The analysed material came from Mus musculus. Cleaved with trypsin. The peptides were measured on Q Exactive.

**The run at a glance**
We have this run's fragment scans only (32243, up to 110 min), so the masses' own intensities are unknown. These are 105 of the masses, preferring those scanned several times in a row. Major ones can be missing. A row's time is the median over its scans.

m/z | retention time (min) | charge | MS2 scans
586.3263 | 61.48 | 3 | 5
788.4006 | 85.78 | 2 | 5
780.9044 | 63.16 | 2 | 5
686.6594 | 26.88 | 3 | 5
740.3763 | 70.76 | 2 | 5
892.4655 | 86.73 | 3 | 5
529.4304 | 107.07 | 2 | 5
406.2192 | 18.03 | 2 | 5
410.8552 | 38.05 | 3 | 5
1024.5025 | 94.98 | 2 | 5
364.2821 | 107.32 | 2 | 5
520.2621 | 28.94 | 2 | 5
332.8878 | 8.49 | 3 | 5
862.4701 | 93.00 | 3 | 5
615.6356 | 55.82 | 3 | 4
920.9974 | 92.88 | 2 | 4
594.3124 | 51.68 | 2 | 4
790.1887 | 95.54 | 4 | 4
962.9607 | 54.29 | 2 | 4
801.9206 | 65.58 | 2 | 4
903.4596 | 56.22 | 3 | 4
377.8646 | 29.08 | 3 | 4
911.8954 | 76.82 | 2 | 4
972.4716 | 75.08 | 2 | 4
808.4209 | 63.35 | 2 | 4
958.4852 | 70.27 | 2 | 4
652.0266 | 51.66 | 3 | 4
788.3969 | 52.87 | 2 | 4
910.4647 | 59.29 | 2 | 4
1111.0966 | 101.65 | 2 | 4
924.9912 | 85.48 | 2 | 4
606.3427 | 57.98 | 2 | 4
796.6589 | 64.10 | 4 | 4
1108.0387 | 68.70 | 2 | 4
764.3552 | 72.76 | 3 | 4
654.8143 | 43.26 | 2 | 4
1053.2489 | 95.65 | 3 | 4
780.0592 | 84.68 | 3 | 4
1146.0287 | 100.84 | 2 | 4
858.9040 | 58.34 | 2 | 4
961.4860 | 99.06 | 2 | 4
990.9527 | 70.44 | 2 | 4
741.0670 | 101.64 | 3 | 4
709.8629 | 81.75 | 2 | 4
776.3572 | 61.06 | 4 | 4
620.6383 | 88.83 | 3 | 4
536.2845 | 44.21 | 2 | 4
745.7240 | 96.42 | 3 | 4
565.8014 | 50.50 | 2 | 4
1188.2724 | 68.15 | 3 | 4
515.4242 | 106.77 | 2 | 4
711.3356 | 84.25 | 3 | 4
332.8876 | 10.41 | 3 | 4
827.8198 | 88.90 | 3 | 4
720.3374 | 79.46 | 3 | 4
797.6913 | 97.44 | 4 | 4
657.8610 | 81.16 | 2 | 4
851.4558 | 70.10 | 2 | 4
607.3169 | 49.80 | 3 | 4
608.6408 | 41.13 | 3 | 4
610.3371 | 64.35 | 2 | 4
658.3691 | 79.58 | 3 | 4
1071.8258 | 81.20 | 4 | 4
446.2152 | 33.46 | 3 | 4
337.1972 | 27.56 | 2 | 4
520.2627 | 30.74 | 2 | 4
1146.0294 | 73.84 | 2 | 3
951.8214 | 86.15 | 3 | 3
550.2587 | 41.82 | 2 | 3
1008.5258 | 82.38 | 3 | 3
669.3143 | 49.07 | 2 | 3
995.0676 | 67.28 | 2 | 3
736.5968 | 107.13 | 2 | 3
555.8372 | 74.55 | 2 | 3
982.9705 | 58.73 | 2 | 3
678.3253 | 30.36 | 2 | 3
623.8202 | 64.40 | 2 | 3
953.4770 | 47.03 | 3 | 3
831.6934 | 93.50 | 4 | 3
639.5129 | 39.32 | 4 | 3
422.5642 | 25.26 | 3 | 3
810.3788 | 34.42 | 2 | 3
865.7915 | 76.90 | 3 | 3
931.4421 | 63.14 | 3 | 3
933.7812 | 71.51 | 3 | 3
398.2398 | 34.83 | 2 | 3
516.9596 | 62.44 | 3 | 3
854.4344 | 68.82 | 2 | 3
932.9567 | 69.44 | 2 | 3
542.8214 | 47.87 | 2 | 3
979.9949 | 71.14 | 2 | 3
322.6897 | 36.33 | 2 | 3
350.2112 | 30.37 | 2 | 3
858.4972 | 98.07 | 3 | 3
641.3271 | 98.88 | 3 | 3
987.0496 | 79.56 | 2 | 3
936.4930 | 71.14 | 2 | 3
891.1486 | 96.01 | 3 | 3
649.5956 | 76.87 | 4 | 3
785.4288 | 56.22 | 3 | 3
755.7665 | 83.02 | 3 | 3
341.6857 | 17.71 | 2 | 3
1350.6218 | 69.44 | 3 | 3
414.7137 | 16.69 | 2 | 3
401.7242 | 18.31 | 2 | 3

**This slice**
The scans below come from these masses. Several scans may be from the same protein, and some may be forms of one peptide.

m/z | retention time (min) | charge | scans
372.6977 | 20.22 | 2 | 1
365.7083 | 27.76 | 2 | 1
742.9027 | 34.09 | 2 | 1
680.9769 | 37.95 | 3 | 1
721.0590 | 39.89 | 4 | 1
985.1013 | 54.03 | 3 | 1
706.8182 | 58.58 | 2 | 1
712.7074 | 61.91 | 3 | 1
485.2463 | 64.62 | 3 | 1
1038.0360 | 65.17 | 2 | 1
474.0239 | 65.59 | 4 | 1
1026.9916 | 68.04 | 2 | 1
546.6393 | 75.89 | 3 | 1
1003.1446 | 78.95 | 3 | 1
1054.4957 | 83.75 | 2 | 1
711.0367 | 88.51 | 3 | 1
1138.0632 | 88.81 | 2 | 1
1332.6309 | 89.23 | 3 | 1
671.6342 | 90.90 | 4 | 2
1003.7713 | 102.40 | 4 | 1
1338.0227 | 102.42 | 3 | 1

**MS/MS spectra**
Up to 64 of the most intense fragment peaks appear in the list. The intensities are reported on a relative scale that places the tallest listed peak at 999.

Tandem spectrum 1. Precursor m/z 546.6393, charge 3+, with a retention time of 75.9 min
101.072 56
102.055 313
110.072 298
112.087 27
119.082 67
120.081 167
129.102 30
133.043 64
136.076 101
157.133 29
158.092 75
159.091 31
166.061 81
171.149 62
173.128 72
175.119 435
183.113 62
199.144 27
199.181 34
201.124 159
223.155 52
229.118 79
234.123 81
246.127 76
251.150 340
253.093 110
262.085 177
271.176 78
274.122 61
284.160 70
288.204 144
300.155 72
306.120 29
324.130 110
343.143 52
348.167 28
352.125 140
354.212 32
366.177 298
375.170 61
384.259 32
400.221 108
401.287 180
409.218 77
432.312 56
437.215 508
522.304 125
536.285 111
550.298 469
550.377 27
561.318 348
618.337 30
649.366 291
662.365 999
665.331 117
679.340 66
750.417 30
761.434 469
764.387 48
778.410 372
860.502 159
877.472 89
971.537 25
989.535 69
Candidate: LHDAIVEVVTC[Carbamidomethyl]LLR - 99%
Assignments: 175.12 y1+; 288.20 y2+; 401.29 y3+; 561.32 y4+; 662.37 y5+; 761.43 y6+; 860.50 y7+; 989.54 y8+; 251.15 b2+; 366.18 b3+; 437.22 b4+; 550.30 b5+; 649.37 b6+; 778.41 b7+; 877.47 b8+; 158.09 y1-NH3+; 271.18 y2-NH3+; 384.26 y3-NH3+; 971.54 y8-H2O+; 348.17 b3-H2O+; 223.16 a2+; 409.22 a4+; 522.30 a5+; 750.42 a7+; 171.15 VV-CO internal; 173.13 VT-CO internal; 183.11 VT-H2O internal; 199.14 VV internal; 201.12 VT internal; 229.12 VE internal; 246.13 C[Carbamidomethyl]L-CO internal; 253.09 HD internal; 262.09 TC[Carbamidomethyl] internal; 274.12 C[Carbamidomethyl]L internal; 300.16 DAI internal; 324.13 HDA internal; 375.17 TC[Carbamidomethyl]L internal; 102.06 E immonium; 110.07 H immonium; 112.09 R-NH3 immonium; 133.04 C(cam) immonium

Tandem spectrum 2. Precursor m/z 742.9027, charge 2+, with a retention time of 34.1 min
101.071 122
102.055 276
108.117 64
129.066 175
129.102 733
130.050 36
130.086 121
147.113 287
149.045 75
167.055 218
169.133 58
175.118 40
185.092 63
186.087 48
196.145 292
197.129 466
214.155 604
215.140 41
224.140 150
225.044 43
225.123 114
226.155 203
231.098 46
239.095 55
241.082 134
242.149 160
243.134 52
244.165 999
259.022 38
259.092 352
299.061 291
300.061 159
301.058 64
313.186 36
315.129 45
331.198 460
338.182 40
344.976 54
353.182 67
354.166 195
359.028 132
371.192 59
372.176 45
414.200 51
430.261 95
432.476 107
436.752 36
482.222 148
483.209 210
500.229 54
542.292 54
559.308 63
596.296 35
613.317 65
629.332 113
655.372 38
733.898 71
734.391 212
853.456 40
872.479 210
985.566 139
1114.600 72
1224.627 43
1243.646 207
Candidate: QIEELKGQEVSPK - 99%
Assignments: 147.11 y1+; 244.17 y2+; 331.20 y3+; 430.26 y4+; 559.31 y5+; 872.48 y8+; 985.57 y9+; 1114.60 y10+; 1243.65 y11+; 242.15 b2+; 371.19 b3+; 500.23 b4+; 613.32 b5+; 129.10 y1-H2O+; 130.09 y1-NH3+; 226.16 y2-H2O+; 313.19 y3-H2O+; 224.14 b2-H2O+; 225.12 b2-NH3+; 353.18 b3-H2O+; 354.17 b3-NH3+; 482.22 b4-H2O+; 483.21 b4-NH3+; 596.30 b5-NH3+; 101.07 a1+; 214.16 a2+; 733.90 prec-H2O++; 734.39 prec-NH3++; 185.09 SP internal; 186.09 GQ internal; 215.14 IE-CO internal; 231.10 EE-CO internal; 241.08 EE-H2O internal; 243.13 IE internal; 259.09 EE internal; 315.13 GQE internal; 372.18 IEE internal; 414.20 GQEV internal; 102.06 E immonium

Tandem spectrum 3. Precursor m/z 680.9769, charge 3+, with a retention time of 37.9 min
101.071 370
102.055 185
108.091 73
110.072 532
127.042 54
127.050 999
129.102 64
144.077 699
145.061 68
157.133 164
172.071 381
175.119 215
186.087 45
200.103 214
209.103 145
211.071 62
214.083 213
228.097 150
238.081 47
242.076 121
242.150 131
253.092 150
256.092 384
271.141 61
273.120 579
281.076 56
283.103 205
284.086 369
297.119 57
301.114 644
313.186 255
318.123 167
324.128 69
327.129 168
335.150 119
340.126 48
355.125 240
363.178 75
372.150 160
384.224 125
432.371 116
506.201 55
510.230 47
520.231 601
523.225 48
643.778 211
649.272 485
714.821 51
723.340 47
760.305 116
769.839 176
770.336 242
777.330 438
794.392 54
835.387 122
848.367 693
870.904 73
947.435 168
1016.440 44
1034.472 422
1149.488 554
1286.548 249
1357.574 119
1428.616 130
Candidate: [Carbamidomethyl]-NEAIQAAHDSVAQEGQC[Carbamidomethyl]R - 85%
Assignments: 175.12 y1+; 335.15 y2+; 520.23 y4+; 649.27 y5+; 777.33 y6+; 848.37 y7+; 947.44 y8+; 1034.47 y9+; 1149.49 y10+; 1286.55 y11+; 643.78 y11++; 1357.57 y12+; 1428.62 y13+; 714.82 y13++; 835.39 y15++; 870.90 y16++; 172.07 b1+; 301.11 b2+; 372.15 b3+; 318.12 y2-NH3+; 760.31 y6-NH3+; 769.84 y14-H2O++; 770.34 y14-NH3++; 283.10 b2-H2O+; 284.09 b2-NH3+; 355.13 b3-NH3+; 144.08 a1+; 273.12 a2+; 186.09 GQ internal; 200.10 QA internal; 209.10 AH internal; 242.15 IQ internal; 253.09 HD internal; 271.14 QAA internal; 313.19 AIQ internal; 324.13 AHD internal; 340.13 HDS internal; 384.22 AIQA internal; 101.07 Q immonium; 102.06 E immonium; 110.07 H immonium

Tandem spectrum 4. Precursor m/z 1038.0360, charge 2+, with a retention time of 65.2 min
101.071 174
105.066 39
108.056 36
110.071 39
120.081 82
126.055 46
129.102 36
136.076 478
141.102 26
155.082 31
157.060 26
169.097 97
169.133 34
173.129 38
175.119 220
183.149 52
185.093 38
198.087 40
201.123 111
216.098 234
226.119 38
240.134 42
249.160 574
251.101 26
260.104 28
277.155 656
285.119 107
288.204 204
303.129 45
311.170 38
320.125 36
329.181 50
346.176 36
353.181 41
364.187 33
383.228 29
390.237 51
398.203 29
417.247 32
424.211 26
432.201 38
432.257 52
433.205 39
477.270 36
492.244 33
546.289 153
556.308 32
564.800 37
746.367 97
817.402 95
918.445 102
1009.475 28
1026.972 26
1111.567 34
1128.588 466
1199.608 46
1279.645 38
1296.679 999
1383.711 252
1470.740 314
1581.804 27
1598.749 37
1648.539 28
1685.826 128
Candidate: YLLSQSSPAPLTAAEEELR - 99%
Assignments: 175.12 y1+; 288.20 y2+; 417.25 y3+; 546.29 y4+; 746.37 y6+; 817.40 y7+; 918.45 y8+; 1128.59 y10+; 564.80 y10++; 1296.68 y12+; 1383.71 y13+; 1470.74 y14+; 1685.83 y16+; 277.16 b2+; 390.24 b3+; 477.27 b4+; 1111.57 y10-NH3+; 1279.65 y12-NH3+; 249.16 a2+; 141.10 PA-CO internal; 169.10 PA internal; 173.13 LS-CO internal; 185.09 SP internal; 198.09 SQ-H2O internal; 201.12 LS internal; 216.10 SQ internal; 285.12 SQS-H2O internal; 303.13 SQS internal; 311.17 LSQ-H2O internal; 329.18 LSQ internal; 353.18 SPAP internal; 383.23 APLT internal; 101.07 Q immonium; 136.08 Y immonium

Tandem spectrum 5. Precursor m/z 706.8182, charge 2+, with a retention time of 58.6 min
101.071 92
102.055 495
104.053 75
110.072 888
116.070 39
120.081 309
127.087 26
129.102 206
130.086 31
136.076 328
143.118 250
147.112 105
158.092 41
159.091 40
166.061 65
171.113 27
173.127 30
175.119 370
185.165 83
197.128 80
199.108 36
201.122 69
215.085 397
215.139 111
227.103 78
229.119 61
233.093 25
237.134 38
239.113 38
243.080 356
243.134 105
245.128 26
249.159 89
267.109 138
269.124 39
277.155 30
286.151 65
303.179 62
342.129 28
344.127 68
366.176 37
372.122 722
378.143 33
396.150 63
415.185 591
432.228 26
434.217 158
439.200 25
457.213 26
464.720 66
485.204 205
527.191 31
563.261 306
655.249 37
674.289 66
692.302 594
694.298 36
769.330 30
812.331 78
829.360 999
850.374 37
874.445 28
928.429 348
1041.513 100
Candidate: C[Pyro-carbamidomethyl]VELVHEEMQR - 75%
Assignments: 175.12 y1+; 303.18 y2+; 434.22 y3+; 563.26 y4+; 692.30 y5+; 829.36 y6+; 415.19 y6++; 928.43 y7+; 464.72 y7++; 1041.51 y8+; 243.08 b2+; 372.12 b3+; 485.20 b4+; 850.37 b7+; 158.09 y1-NH3+; 286.15 y2-NH3+; 674.29 y5-H2O+; 812.33 y6-NH3+; 215.09 a2+; 344.13 a3+; 457.21 a4+; 201.12 VE-CO internal; 215.14 EL-CO internal; 229.12 VE internal; 237.13 VH internal; 239.11 HE-CO internal; 243.13 EL internal; 267.11 HE internal; 366.18 VHE internal; 378.14 HEE-H2O internal; 396.15 HEE internal; 527.19 HEEM internal; 101.07 Q immonium; 102.06 E immonium; 104.05 M immonium; 110.07 H immonium

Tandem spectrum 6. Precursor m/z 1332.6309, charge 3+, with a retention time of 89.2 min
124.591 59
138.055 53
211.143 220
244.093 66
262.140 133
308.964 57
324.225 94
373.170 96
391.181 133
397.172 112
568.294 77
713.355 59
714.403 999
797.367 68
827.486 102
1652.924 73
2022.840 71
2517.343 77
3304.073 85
Candidate: ISIENEQLVVGSC[Carbamidomethyl]SPPSDSWEQDYDSFVLPLLEDK - 60%
Assignments: 262.14 y2+; 391.18 y3+; 714.40 y6+; 827.49 y7+; 373.17 y3-H2O+; 797.37 b7-NH3+; 211.14 LP internal; 244.09 EN internal; 397.17 PPSD internal; 568.29 PLLED internal

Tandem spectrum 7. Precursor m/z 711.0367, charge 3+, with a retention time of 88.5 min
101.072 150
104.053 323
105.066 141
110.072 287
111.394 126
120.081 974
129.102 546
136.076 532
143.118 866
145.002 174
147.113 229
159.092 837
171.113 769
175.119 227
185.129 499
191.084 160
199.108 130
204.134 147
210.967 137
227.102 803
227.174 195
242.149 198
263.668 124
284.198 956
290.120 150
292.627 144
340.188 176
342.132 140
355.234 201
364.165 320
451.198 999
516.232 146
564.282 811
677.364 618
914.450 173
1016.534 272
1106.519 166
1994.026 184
Candidate: GILAVAWSMADPELLLSC[Carbamidomethyl]GK - 99%
Assignments: 147.11 y1+; 204.13 y2+; 364.17 y3+; 451.20 y4+; 564.28 y5+; 677.36 y6+; 1016.53 y9+; 171.11 b2+; 284.20 b3+; 355.23 b4+; 129.10 y1-H2O+; 143.12 a2+; 185.13 LA internal; 199.11 PE-CO internal; 227.10 PE internal; 227.17 IL internal; 242.15 AVA internal; 340.19 PEL internal; 342.13 DPE internal; 104.05 M immonium; 159.09 W immonium

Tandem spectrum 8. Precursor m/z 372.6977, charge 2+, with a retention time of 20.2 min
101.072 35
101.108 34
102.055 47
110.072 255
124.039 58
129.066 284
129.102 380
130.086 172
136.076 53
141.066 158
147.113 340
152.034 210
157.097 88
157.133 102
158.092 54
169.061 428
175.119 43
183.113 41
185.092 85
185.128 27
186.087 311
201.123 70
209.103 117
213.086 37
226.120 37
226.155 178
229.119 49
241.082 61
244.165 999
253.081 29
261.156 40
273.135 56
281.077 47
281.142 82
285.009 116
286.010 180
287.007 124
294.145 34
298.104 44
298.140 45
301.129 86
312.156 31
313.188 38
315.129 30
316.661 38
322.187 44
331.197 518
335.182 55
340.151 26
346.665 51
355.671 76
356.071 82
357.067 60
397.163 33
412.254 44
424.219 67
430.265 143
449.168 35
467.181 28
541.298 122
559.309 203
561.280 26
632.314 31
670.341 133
Compared with scan 2, this peptide measures about 740.41 Da lighter. Shared peaks include scan 2's y1+, y2+, y3+, y4+ and y5+.
Candidate: GQEVSPK - 99%
Assignments: 147.11 y1+; 244.17 y2+; 331.20 y3+; 430.27 y4+; 559.31 y5+; 186.09 b2+; 315.13 b3+; 129.10 y1-H2O+; 130.09 y1-NH3+; 226.16 y2-H2O+; 313.19 y3-H2O+; 412.25 y4-H2O+; 541.30 y5-H2O+; 670.34 y6-NH3+; 335.18 y6-H2O++; 169.06 b2-NH3+; 298.10 b3-NH3+; 158.09 a2+; 157.10 SP-CO internal; 185.09 SP internal; 201.12 EV-CO internal; 229.12 EV internal; 101.07 Q immonium; 101.11 K immonium; 102.06 E immonium

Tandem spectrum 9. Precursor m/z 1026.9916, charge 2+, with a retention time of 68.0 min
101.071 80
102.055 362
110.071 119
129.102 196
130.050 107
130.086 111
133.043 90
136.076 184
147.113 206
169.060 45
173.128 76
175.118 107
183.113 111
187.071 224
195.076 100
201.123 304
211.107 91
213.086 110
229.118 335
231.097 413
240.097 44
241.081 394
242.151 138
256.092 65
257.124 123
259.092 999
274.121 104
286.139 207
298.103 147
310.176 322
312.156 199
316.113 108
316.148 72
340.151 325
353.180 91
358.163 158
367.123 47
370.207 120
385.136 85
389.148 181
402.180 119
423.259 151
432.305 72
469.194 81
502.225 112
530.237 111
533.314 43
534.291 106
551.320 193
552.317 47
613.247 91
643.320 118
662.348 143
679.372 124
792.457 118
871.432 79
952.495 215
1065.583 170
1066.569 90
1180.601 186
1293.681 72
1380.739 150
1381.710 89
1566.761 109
Candidate: EEVEGESLDLC[Carbamidomethyl]LQQLYK - 99%
Assignments: 147.11 y1+; 310.18 y2+; 423.26 y3+; 551.32 y4+; 679.37 y5+; 792.46 y6+; 952.50 y7+; 1065.58 y8+; 1180.60 y9+; 1293.68 y10+; 1380.74 y11+; 1566.76 y13+; 259.09 b2+; 358.16 b3+; 129.10 y1-H2O+; 130.09 y1-NH3+; 534.29 y4-NH3+; 662.35 y5-NH3+; 241.08 b2-H2O+; 340.15 b3-H2O+; 469.19 b4-H2O+; 102.06 a1+; 231.10 a2+; 169.06 EG-H2O internal; 173.13 SL-CO internal; 183.11 SL-H2O internal; 187.07 EG internal; 201.12 SL internal; 211.11 EV-H2O internal; 229.12 EV internal; 242.15 LQ internal; 257.12 QQ internal; 274.12 LC[Carbamidomethyl] internal; 286.14 VEG internal; 298.10 EGE-H2O internal; 316.11 EGE internal; 316.15 SLD internal; 370.21 LQQ internal; 389.15 DLC[Carbamidomethyl] internal; 402.18 C[Carbamidomethyl]LQ internal; 530.24 C[Carbamidomethyl]LQQ internal; 101.07 Q immonium; 133.04 C(cam) immonium; 136.08 Y immonium

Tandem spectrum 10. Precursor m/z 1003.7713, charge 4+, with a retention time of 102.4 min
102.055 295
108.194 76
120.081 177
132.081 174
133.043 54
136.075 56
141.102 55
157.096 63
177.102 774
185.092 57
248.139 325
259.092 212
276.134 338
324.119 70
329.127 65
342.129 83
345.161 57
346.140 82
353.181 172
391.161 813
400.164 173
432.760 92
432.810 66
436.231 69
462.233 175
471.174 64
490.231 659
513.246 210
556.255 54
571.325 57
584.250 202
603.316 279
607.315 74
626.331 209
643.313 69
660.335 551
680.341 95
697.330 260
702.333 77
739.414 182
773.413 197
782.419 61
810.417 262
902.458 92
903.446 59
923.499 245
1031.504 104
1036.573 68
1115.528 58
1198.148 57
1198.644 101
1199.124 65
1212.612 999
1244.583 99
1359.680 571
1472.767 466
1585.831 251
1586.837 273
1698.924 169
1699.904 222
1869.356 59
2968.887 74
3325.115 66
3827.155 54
Candidate: [Carbamidomethyl]-FADVLGLEEETLGSVPSPAC[Carbamidomethyl]ALLLLFPLTAQHENFR - 40%
Assignments: 436.23 y3+; 702.33 y5+; 1212.61 y10+; 1359.68 y11+; 680.34 y11++; 1472.77 y12+; 1585.83 y13+; 1698.92 y14+; 1198.15 y21++; 276.13 b2+; 391.16 b3+; 490.23 b4+; 603.32 b5+; 660.34 b6+; 773.41 b7+; 902.46 b8+; 1031.50 b9+; 177.10 a1+; 248.14 a2+; 462.23 a4+; 157.10 PS-CO internal; 185.09 PS internal; 259.09 EE internal; 329.13 PAC[Carbamidomethyl] internal; 345.16 C[Carbamidomethyl]AL internal; 353.18 PSPA internal; 400.16 PAC[Carbamidomethyl]A internal; 513.25 PAC[Carbamidomethyl]AL internal; 584.25 PSPAC[Carbamidomethyl]A internal; 626.33 PAC[Carbamidomethyl]ALL internal; 102.06 E immonium; 120.08 F immonium; 133.04 C(cam) immonium; 1198.64 y21++ isotope; 1586.84 y13+ isotope

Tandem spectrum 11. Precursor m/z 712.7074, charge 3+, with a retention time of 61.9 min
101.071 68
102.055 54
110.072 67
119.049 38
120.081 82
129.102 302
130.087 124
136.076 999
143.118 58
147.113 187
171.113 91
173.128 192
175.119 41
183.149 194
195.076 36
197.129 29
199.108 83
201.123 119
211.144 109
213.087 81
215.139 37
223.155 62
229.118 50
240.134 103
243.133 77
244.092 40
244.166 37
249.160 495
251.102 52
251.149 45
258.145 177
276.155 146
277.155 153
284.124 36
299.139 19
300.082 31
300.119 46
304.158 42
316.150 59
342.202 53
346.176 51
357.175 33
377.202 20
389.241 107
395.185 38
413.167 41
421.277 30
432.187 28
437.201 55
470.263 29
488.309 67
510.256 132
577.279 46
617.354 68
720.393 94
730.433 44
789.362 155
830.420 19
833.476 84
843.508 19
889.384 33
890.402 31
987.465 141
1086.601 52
Candidate: LYSLDSDQKDQLIEVIEK - 99%
Assignments: 147.11 y1+; 276.16 y2+; 389.24 y3+; 488.31 y4+; 617.35 y5+; 730.43 y6+; 843.51 y7+; 1086.60 y9+; 830.42 y14++; 277.16 b2+; 129.10 y1-H2O+; 130.09 y1-NH3+; 258.15 y2-H2O+; 720.39 y12-H2O++; 346.18 b3-H2O+; 249.16 a2+; 173.13 SL-CO internal; 201.12 SL internal; 215.14 IE-CO internal; 229.12 LD internal; 243.13 IE internal; 244.09 DQ internal; 251.10 YS internal; 316.15 SLD internal; 342.20 IEV internal; 357.18 DQL internal; 470.26 DQLI internal; 101.07 Q immonium; 102.06 E immonium; 136.08 Y immonium

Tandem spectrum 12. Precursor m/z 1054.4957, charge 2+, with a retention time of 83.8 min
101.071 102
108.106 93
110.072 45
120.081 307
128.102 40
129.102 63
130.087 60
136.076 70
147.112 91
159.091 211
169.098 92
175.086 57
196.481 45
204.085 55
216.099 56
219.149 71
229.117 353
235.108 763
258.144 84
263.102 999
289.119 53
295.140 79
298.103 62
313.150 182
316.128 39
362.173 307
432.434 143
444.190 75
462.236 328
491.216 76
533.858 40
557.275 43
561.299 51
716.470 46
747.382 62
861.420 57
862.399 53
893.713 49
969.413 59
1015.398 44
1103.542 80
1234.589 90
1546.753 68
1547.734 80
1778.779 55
Candidate: DFVEAPSQMLENWVWEK - 99%
Assignments: 147.11 y1+; 462.24 y3+; 561.30 y4+; 747.38 y5+; 861.42 y6+; 1103.54 y8+; 1234.59 y9+; 1546.75 y12+; 263.10 b2+; 362.17 b3+; 491.22 b4+; 129.10 y1-H2O+; 130.09 y1-NH3+; 258.14 y2-H2O+; 235.11 a2+; 169.10 AP internal; 216.10 SQ internal; 229.12 VE internal; 295.14 PSQ-H2O internal; 313.15 PSQ internal; 316.13 WE internal; 444.19 PSQM internal; 557.28 PSQML internal; 101.07 Q immonium; 120.08 F immonium; 159.09 W immonium

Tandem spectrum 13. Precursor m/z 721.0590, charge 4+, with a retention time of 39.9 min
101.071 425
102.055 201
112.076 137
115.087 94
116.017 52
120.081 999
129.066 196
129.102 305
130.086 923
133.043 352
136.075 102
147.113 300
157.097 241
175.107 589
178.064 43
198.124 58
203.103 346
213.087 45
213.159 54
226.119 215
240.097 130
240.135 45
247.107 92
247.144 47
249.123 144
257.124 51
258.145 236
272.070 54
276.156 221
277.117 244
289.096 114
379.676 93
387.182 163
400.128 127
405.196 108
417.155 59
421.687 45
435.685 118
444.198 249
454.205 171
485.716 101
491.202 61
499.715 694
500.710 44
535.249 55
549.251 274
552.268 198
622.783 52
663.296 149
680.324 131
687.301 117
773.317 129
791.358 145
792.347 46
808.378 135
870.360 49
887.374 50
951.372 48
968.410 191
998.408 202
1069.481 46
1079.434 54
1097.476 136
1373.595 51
Candidate: KEGDHSSQEGDEDPEQRQAHSEEEK - 90%
Assignments: 147.11 y1+; 276.16 y2+; 405.20 y3+; 203.10 y3++; 379.68 y6++; 258.15 b2+; 998.41 b9+; 499.72 b9++; 129.10 y1-H2O+; 130.09 y1-NH3+; 387.18 y3-H2O+; 240.14 b2-H2O+; 549.25 b5-H2O+; 491.20 b9-NH3++; 101.07 Q immonium; 102.06 E immonium

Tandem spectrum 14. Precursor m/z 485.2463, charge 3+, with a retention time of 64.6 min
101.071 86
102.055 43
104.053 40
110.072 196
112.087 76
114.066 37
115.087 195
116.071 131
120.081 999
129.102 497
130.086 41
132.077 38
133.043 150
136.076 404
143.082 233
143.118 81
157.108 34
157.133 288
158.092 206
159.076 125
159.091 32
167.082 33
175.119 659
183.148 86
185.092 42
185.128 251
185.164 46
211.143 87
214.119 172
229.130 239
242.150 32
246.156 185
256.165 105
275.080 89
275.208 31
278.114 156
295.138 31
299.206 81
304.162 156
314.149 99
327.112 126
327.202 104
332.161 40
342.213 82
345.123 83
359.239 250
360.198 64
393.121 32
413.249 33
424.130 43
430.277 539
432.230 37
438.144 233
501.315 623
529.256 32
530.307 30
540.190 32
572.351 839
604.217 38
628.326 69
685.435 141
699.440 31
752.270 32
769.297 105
Candidate: YNC[Carbamidomethyl]PSFLAAALAR - 99%
Assignments: 175.12 y1+; 246.16 y2+; 359.24 y3+; 430.28 y4+; 501.32 y5+; 572.35 y6+; 685.44 y7+; 278.11 b2+; 438.14 b3+; 769.30 b6+; 157.11 y1-H2O+; 158.09 y1-NH3+; 229.13 y2-NH3+; 342.21 y3-NH3+; 413.25 y4-NH3+; 604.22 b5-H2O+; 752.27 b6-NH3+; 115.09 AA-CO internal; 143.08 AA internal; 157.13 LA-CO internal; 167.08 PS-H2O internal; 185.09 PS internal; 185.13 LA internal; 214.12 AAA internal; 256.17 LAA internal; 275.08 NC[Carbamidomethyl] internal; 314.15 PSF-H2O internal; 327.11 C[Carbamidomethyl]PS-H2O internal; 327.20 LAAA internal; 332.16 PSF internal; 345.12 C[Carbamidomethyl]PS internal; 112.09 R-NH3 immonium; 120.08 F immonium; 133.04 C(cam) immonium; 136.08 Y immonium

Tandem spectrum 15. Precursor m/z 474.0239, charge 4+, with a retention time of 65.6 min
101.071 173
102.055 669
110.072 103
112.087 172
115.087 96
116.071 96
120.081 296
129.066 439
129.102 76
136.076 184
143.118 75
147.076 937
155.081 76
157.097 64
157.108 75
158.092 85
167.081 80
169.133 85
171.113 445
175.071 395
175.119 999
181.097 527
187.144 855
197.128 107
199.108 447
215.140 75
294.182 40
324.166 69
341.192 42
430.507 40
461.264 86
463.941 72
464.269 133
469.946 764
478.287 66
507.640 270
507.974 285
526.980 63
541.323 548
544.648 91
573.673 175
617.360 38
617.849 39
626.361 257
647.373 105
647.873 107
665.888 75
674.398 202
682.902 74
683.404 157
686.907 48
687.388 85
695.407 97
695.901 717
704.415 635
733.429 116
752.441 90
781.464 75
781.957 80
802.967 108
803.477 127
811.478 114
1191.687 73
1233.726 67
Candidate: SSPTIPSRLYSLLFRR - 90%
Assignments: 175.12 y1+; 478.29 y3+; 704.42 y11++; 469.95 y11+++; 507.64 y12+++; 811.48 y13++; 541.32 y13+++; 573.67 y14+++; 430.51 y14++++; 175.07 b2+; 157.11 y1-H2O+; 158.09 y1-NH3+; 461.26 y3-NH3+; 647.37 y10-NH3++; 695.41 y11-H2O++; 695.90 y11-NH3++; 752.44 y12-NH3++; 802.97 y13-NH3++; 147.08 a2+; 171.11 PT-CO internal; 181.10 PT-H2O internal; 187.14 TI-CO internal; 197.13 TI-H2O internal; 199.11 PT internal; 215.14 TI internal; 341.19 PSR internal; 112.09 R-NH3 immonium; 120.08 F immonium; 136.08 Y immonium; 507.97 y12+++ isotope; 647.87 y10-NH3++ isotope

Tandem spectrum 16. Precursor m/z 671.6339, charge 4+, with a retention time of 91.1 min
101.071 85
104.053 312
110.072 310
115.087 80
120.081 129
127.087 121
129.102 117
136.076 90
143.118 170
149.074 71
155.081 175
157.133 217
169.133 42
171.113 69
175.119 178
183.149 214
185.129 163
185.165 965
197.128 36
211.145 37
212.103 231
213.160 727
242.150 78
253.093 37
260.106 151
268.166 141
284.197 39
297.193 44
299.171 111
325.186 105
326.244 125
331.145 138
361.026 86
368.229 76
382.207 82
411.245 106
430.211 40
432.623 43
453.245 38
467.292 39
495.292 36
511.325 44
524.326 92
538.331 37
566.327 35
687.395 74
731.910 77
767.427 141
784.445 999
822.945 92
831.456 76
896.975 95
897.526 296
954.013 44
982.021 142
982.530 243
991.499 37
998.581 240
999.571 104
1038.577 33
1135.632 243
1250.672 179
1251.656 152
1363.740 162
Candidate: LVLAGGPLGIMQAVLDHTIPYLHVR - 99%
Assignments: 175.12 y1+; 411.25 y3+; 524.33 y4+; 687.40 y5+; 784.45 y6+; 897.53 y7+; 998.58 y8+; 1135.63 y9+; 1250.67 y10+; 1363.74 y11+; 731.91 y12++; 767.43 y13++; 831.46 y14++; 896.98 y15++; 982.02 y17++; 1038.58 y18++; 213.16 b2+; 326.24 b3+; 511.33 b6+; 822.95 y14-NH3++; 185.17 a2+; 127.09 GP-CO internal; 143.12 LG-CO internal; 155.08 GP internal; 157.13 LA-CO internal; 171.11 LG internal; 183.15 PL-CO internal; 185.13 LA internal; 211.15 PL internal; 212.10 GGP internal; 242.15 LAG internal; 253.09 DH internal; 260.11 MQ internal; 268.17 GPL internal; 284.20 VLA internal; 299.17 QAV internal; 325.19 GGPL internal; 331.15 MQA internal; 430.21 GIMQ internal; 101.07 Q immonium; 104.05 M immonium; 110.07 H immonium; 136.08 Y immonium; 982.53 y17++ isotope

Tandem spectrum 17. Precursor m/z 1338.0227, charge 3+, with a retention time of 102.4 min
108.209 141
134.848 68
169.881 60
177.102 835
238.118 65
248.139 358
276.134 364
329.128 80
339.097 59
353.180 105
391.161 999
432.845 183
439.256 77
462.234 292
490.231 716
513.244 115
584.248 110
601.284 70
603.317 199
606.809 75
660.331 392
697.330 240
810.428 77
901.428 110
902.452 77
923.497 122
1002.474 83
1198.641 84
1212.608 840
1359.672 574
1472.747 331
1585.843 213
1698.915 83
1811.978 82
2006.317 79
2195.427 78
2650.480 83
Candidate: [Carbamidomethyl]-FADVLGLEEETLGSVPSPAC[Carbamidomethyl]ALLLLFPLTAQHENFR - 40%
Assignments: 901.43 y7+; 1002.47 y8+; 1212.61 y10+; 606.81 y10++; 1359.67 y11+; 1472.75 y12+; 1585.84 y13+; 1698.92 y14+; 276.13 b2+; 391.16 b3+; 490.23 b4+; 603.32 b5+; 660.33 b6+; 902.45 b8+; 177.10 a1+; 248.14 a2+; 462.23 a4+; 329.13 PAC[Carbamidomethyl] internal; 353.18 PSPA internal; 513.24 PAC[Carbamidomethyl]AL internal; 584.25 PSPAC[Carbamidomethyl]A internal

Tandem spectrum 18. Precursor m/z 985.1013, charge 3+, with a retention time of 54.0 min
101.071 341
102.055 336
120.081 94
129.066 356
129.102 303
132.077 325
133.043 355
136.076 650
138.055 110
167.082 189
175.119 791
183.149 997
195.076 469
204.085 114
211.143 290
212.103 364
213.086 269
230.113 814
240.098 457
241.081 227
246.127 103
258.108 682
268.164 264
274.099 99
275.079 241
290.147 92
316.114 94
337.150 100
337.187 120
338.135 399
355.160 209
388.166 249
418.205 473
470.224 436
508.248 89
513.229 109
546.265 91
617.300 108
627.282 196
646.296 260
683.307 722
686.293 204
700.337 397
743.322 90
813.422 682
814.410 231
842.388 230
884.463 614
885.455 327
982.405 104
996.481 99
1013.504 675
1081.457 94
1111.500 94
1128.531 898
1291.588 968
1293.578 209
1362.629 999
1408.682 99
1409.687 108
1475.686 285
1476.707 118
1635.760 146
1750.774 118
Candidate: no peptide assigned

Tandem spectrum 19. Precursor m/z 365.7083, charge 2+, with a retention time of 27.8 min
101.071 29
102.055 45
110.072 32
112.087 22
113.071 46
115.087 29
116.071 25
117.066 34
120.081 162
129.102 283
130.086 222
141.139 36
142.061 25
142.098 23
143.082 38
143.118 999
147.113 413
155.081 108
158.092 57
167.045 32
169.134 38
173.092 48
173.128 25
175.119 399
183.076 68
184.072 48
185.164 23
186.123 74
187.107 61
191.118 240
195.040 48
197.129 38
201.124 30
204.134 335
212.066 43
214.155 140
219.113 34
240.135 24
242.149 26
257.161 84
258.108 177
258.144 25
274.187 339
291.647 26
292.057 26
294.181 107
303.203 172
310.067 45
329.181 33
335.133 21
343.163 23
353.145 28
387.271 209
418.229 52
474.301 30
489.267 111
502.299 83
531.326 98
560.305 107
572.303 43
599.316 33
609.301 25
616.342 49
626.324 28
Candidate: EQGLVGK - 80%
Assignments: 147.11 y1+; 204.13 y2+; 303.20 y3+; 258.11 b2+; 129.10 y1-H2O+; 130.09 y1-NH3+; 186.12 y2-H2O+; 187.11 y2-NH3+; 102.06 a1+; 101.07 Q immonium

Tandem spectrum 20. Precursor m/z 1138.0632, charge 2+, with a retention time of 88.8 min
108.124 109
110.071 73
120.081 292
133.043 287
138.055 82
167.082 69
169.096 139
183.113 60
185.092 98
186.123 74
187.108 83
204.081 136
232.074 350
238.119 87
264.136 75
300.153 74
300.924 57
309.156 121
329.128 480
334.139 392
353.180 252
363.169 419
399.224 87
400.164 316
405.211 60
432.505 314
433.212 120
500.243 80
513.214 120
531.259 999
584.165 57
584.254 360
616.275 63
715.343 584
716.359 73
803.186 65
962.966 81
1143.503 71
Candidate: FADVLGLEEETLGSVPSPAC[Carbamidomethyl]AL - 60%
Assignments: 363.17 y3+; 531.26 y5+; 715.34 y7+; 334.14 b3+; 433.21 b4+; 405.21 a4+; 300.15 GLE internal; 329.13 PAC[Carbamidomethyl] internal; 353.18 PSPA internal; 399.22 ADVL internal; 400.16 PAC[Carbamidomethyl]A internal; 513.21 PSPAC[Carbamidomethyl] internal; 120.08 F immonium; 133.04 C(cam) immonium

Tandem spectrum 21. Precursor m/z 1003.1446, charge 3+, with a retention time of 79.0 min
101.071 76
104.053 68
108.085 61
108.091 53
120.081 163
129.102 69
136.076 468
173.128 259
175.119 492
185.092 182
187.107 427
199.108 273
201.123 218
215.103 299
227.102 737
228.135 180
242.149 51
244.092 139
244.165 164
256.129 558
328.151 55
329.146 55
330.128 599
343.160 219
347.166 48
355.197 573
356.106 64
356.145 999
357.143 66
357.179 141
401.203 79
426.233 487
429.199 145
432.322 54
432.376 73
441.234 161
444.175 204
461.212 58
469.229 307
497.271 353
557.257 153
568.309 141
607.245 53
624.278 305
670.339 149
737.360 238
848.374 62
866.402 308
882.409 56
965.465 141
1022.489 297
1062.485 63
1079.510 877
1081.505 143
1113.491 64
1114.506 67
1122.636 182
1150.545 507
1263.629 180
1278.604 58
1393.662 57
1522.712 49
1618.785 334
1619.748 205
Candidate: DVDVQIDQEAYLPEEIAGGVEIYNGDR - 99%
Assignments: 175.12 y1+; 347.17 y3+; 461.21 y4+; 624.28 y5+; 737.36 y6+; 866.40 y7+; 965.47 y8+; 1022.49 y9+; 1079.51 y10+; 1150.55 y11+; 1263.63 y12+; 1618.79 y15+; 215.10 b2+; 330.13 b3+; 429.20 b4+; 557.26 b5+; 670.34 b6+; 1113.49 b10+; 607.25 y5-NH3+; 1062.49 y10-NH3+; 187.11 a2+; 401.20 a4+; 199.11 PE-CO internal; 227.10 PE internal; 228.14 VQ internal; 242.15 QI internal; 244.09 DQ internal; 329.15 QEA internal; 343.16 DVQ internal; 356.15 PEE internal; 357.18 QID internal; 444.18 DQEA internal; 469.23 LPEE internal; 101.07 Q immonium; 136.08 Y immonium

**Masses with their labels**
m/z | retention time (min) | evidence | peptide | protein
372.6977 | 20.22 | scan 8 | GQEVSPK | Uchl1
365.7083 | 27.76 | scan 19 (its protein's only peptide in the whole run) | EQGLVGK (uncertain) | Cacna1c (or a close relative), if the peptide is right (rests on one peptide)
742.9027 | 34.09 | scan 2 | QIEELKGQEVSPK | Uchl1
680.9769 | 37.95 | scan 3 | [Carbamidomethyl]-NEAIQAAHDSVAQEGQC[Carbamidomethyl]R | Uchl1
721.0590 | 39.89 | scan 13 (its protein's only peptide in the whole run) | KEGDHSSQEGDEDPEQRQAHSEEEK | Hrc (rests on one peptide)
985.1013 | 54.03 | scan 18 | unassigned | -
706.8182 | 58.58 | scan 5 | C[Pyro-carbamidomethyl]VELVHEEMQR (uncertain) | Dnm1l, if the peptide is right
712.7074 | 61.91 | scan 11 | LYSLDSDQKDQLIEVIEK | Ap3b2
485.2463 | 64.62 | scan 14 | YNC[Carbamidomethyl]PSFLAAALAR | Ppm1e
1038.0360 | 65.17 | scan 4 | YLLSQSSPAPLTAAEEELR | Twf1
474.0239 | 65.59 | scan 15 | SSPTIPSRLYSLLFRR | Uqcr10
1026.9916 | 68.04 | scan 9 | EEVEGESLDLC[Carbamidomethyl]LQQLYK | Ppm1e
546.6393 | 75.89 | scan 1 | LHDAIVEVVTC[Carbamidomethyl]LLR | Dnm1l
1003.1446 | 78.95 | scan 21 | DVDVQIDQEAYLPEEIAGGVEIYNGDR | Atp6v1e1
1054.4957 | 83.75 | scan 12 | DFVEAPSQMLENWVWEK | Thop1
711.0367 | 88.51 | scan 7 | GILAVAWSMADPELLLSC[Carbamidomethyl]GK | Sec31a
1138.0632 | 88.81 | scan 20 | FADVLGLEEETLGSVPSPAC[Carbamidomethyl]AL (uncertain) | Uchl1, if the peptide is right
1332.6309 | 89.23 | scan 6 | ISIENEQLVVGSC[Carbamidomethyl]SPPSDSWEQDYDSFVLPLLEDK (uncertain) | Twf1, if the peptide is right
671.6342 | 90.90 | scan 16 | LVLAGGPLGIMQAVLDHTIPYLHVR | Ivd
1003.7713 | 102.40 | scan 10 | [Carbamidomethyl]-FADVLGLEEETLGSVPSPAC[Carbamidomethyl]ALLLLFPLTAQHENFR (only a guess) | Uchl1, if the peptide is right
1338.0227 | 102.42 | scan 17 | [Carbamidomethyl]-FADVLGLEEETLGSVPSPAC[Carbamidomethyl]ALLLLFPLTAQHENFR (only a guess) | Uchl1, if the peptide is right

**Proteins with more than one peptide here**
- Scans 2, 3 and 8: 3 peptides of Ubiquitin carboxyl-terminal hydrolase isozyme L1 (Uchl1, Q9R0P9). These scans cover residues 66-78 and 136-153 of its 223 residues. Scans 10, 17 and 20 may belong here too.
- Scans 9 and 14: 2 peptides of Protein phosphatase 1E (Ppm1e, Q80TL0). These scans cover residues 135-164 of its 749 residues.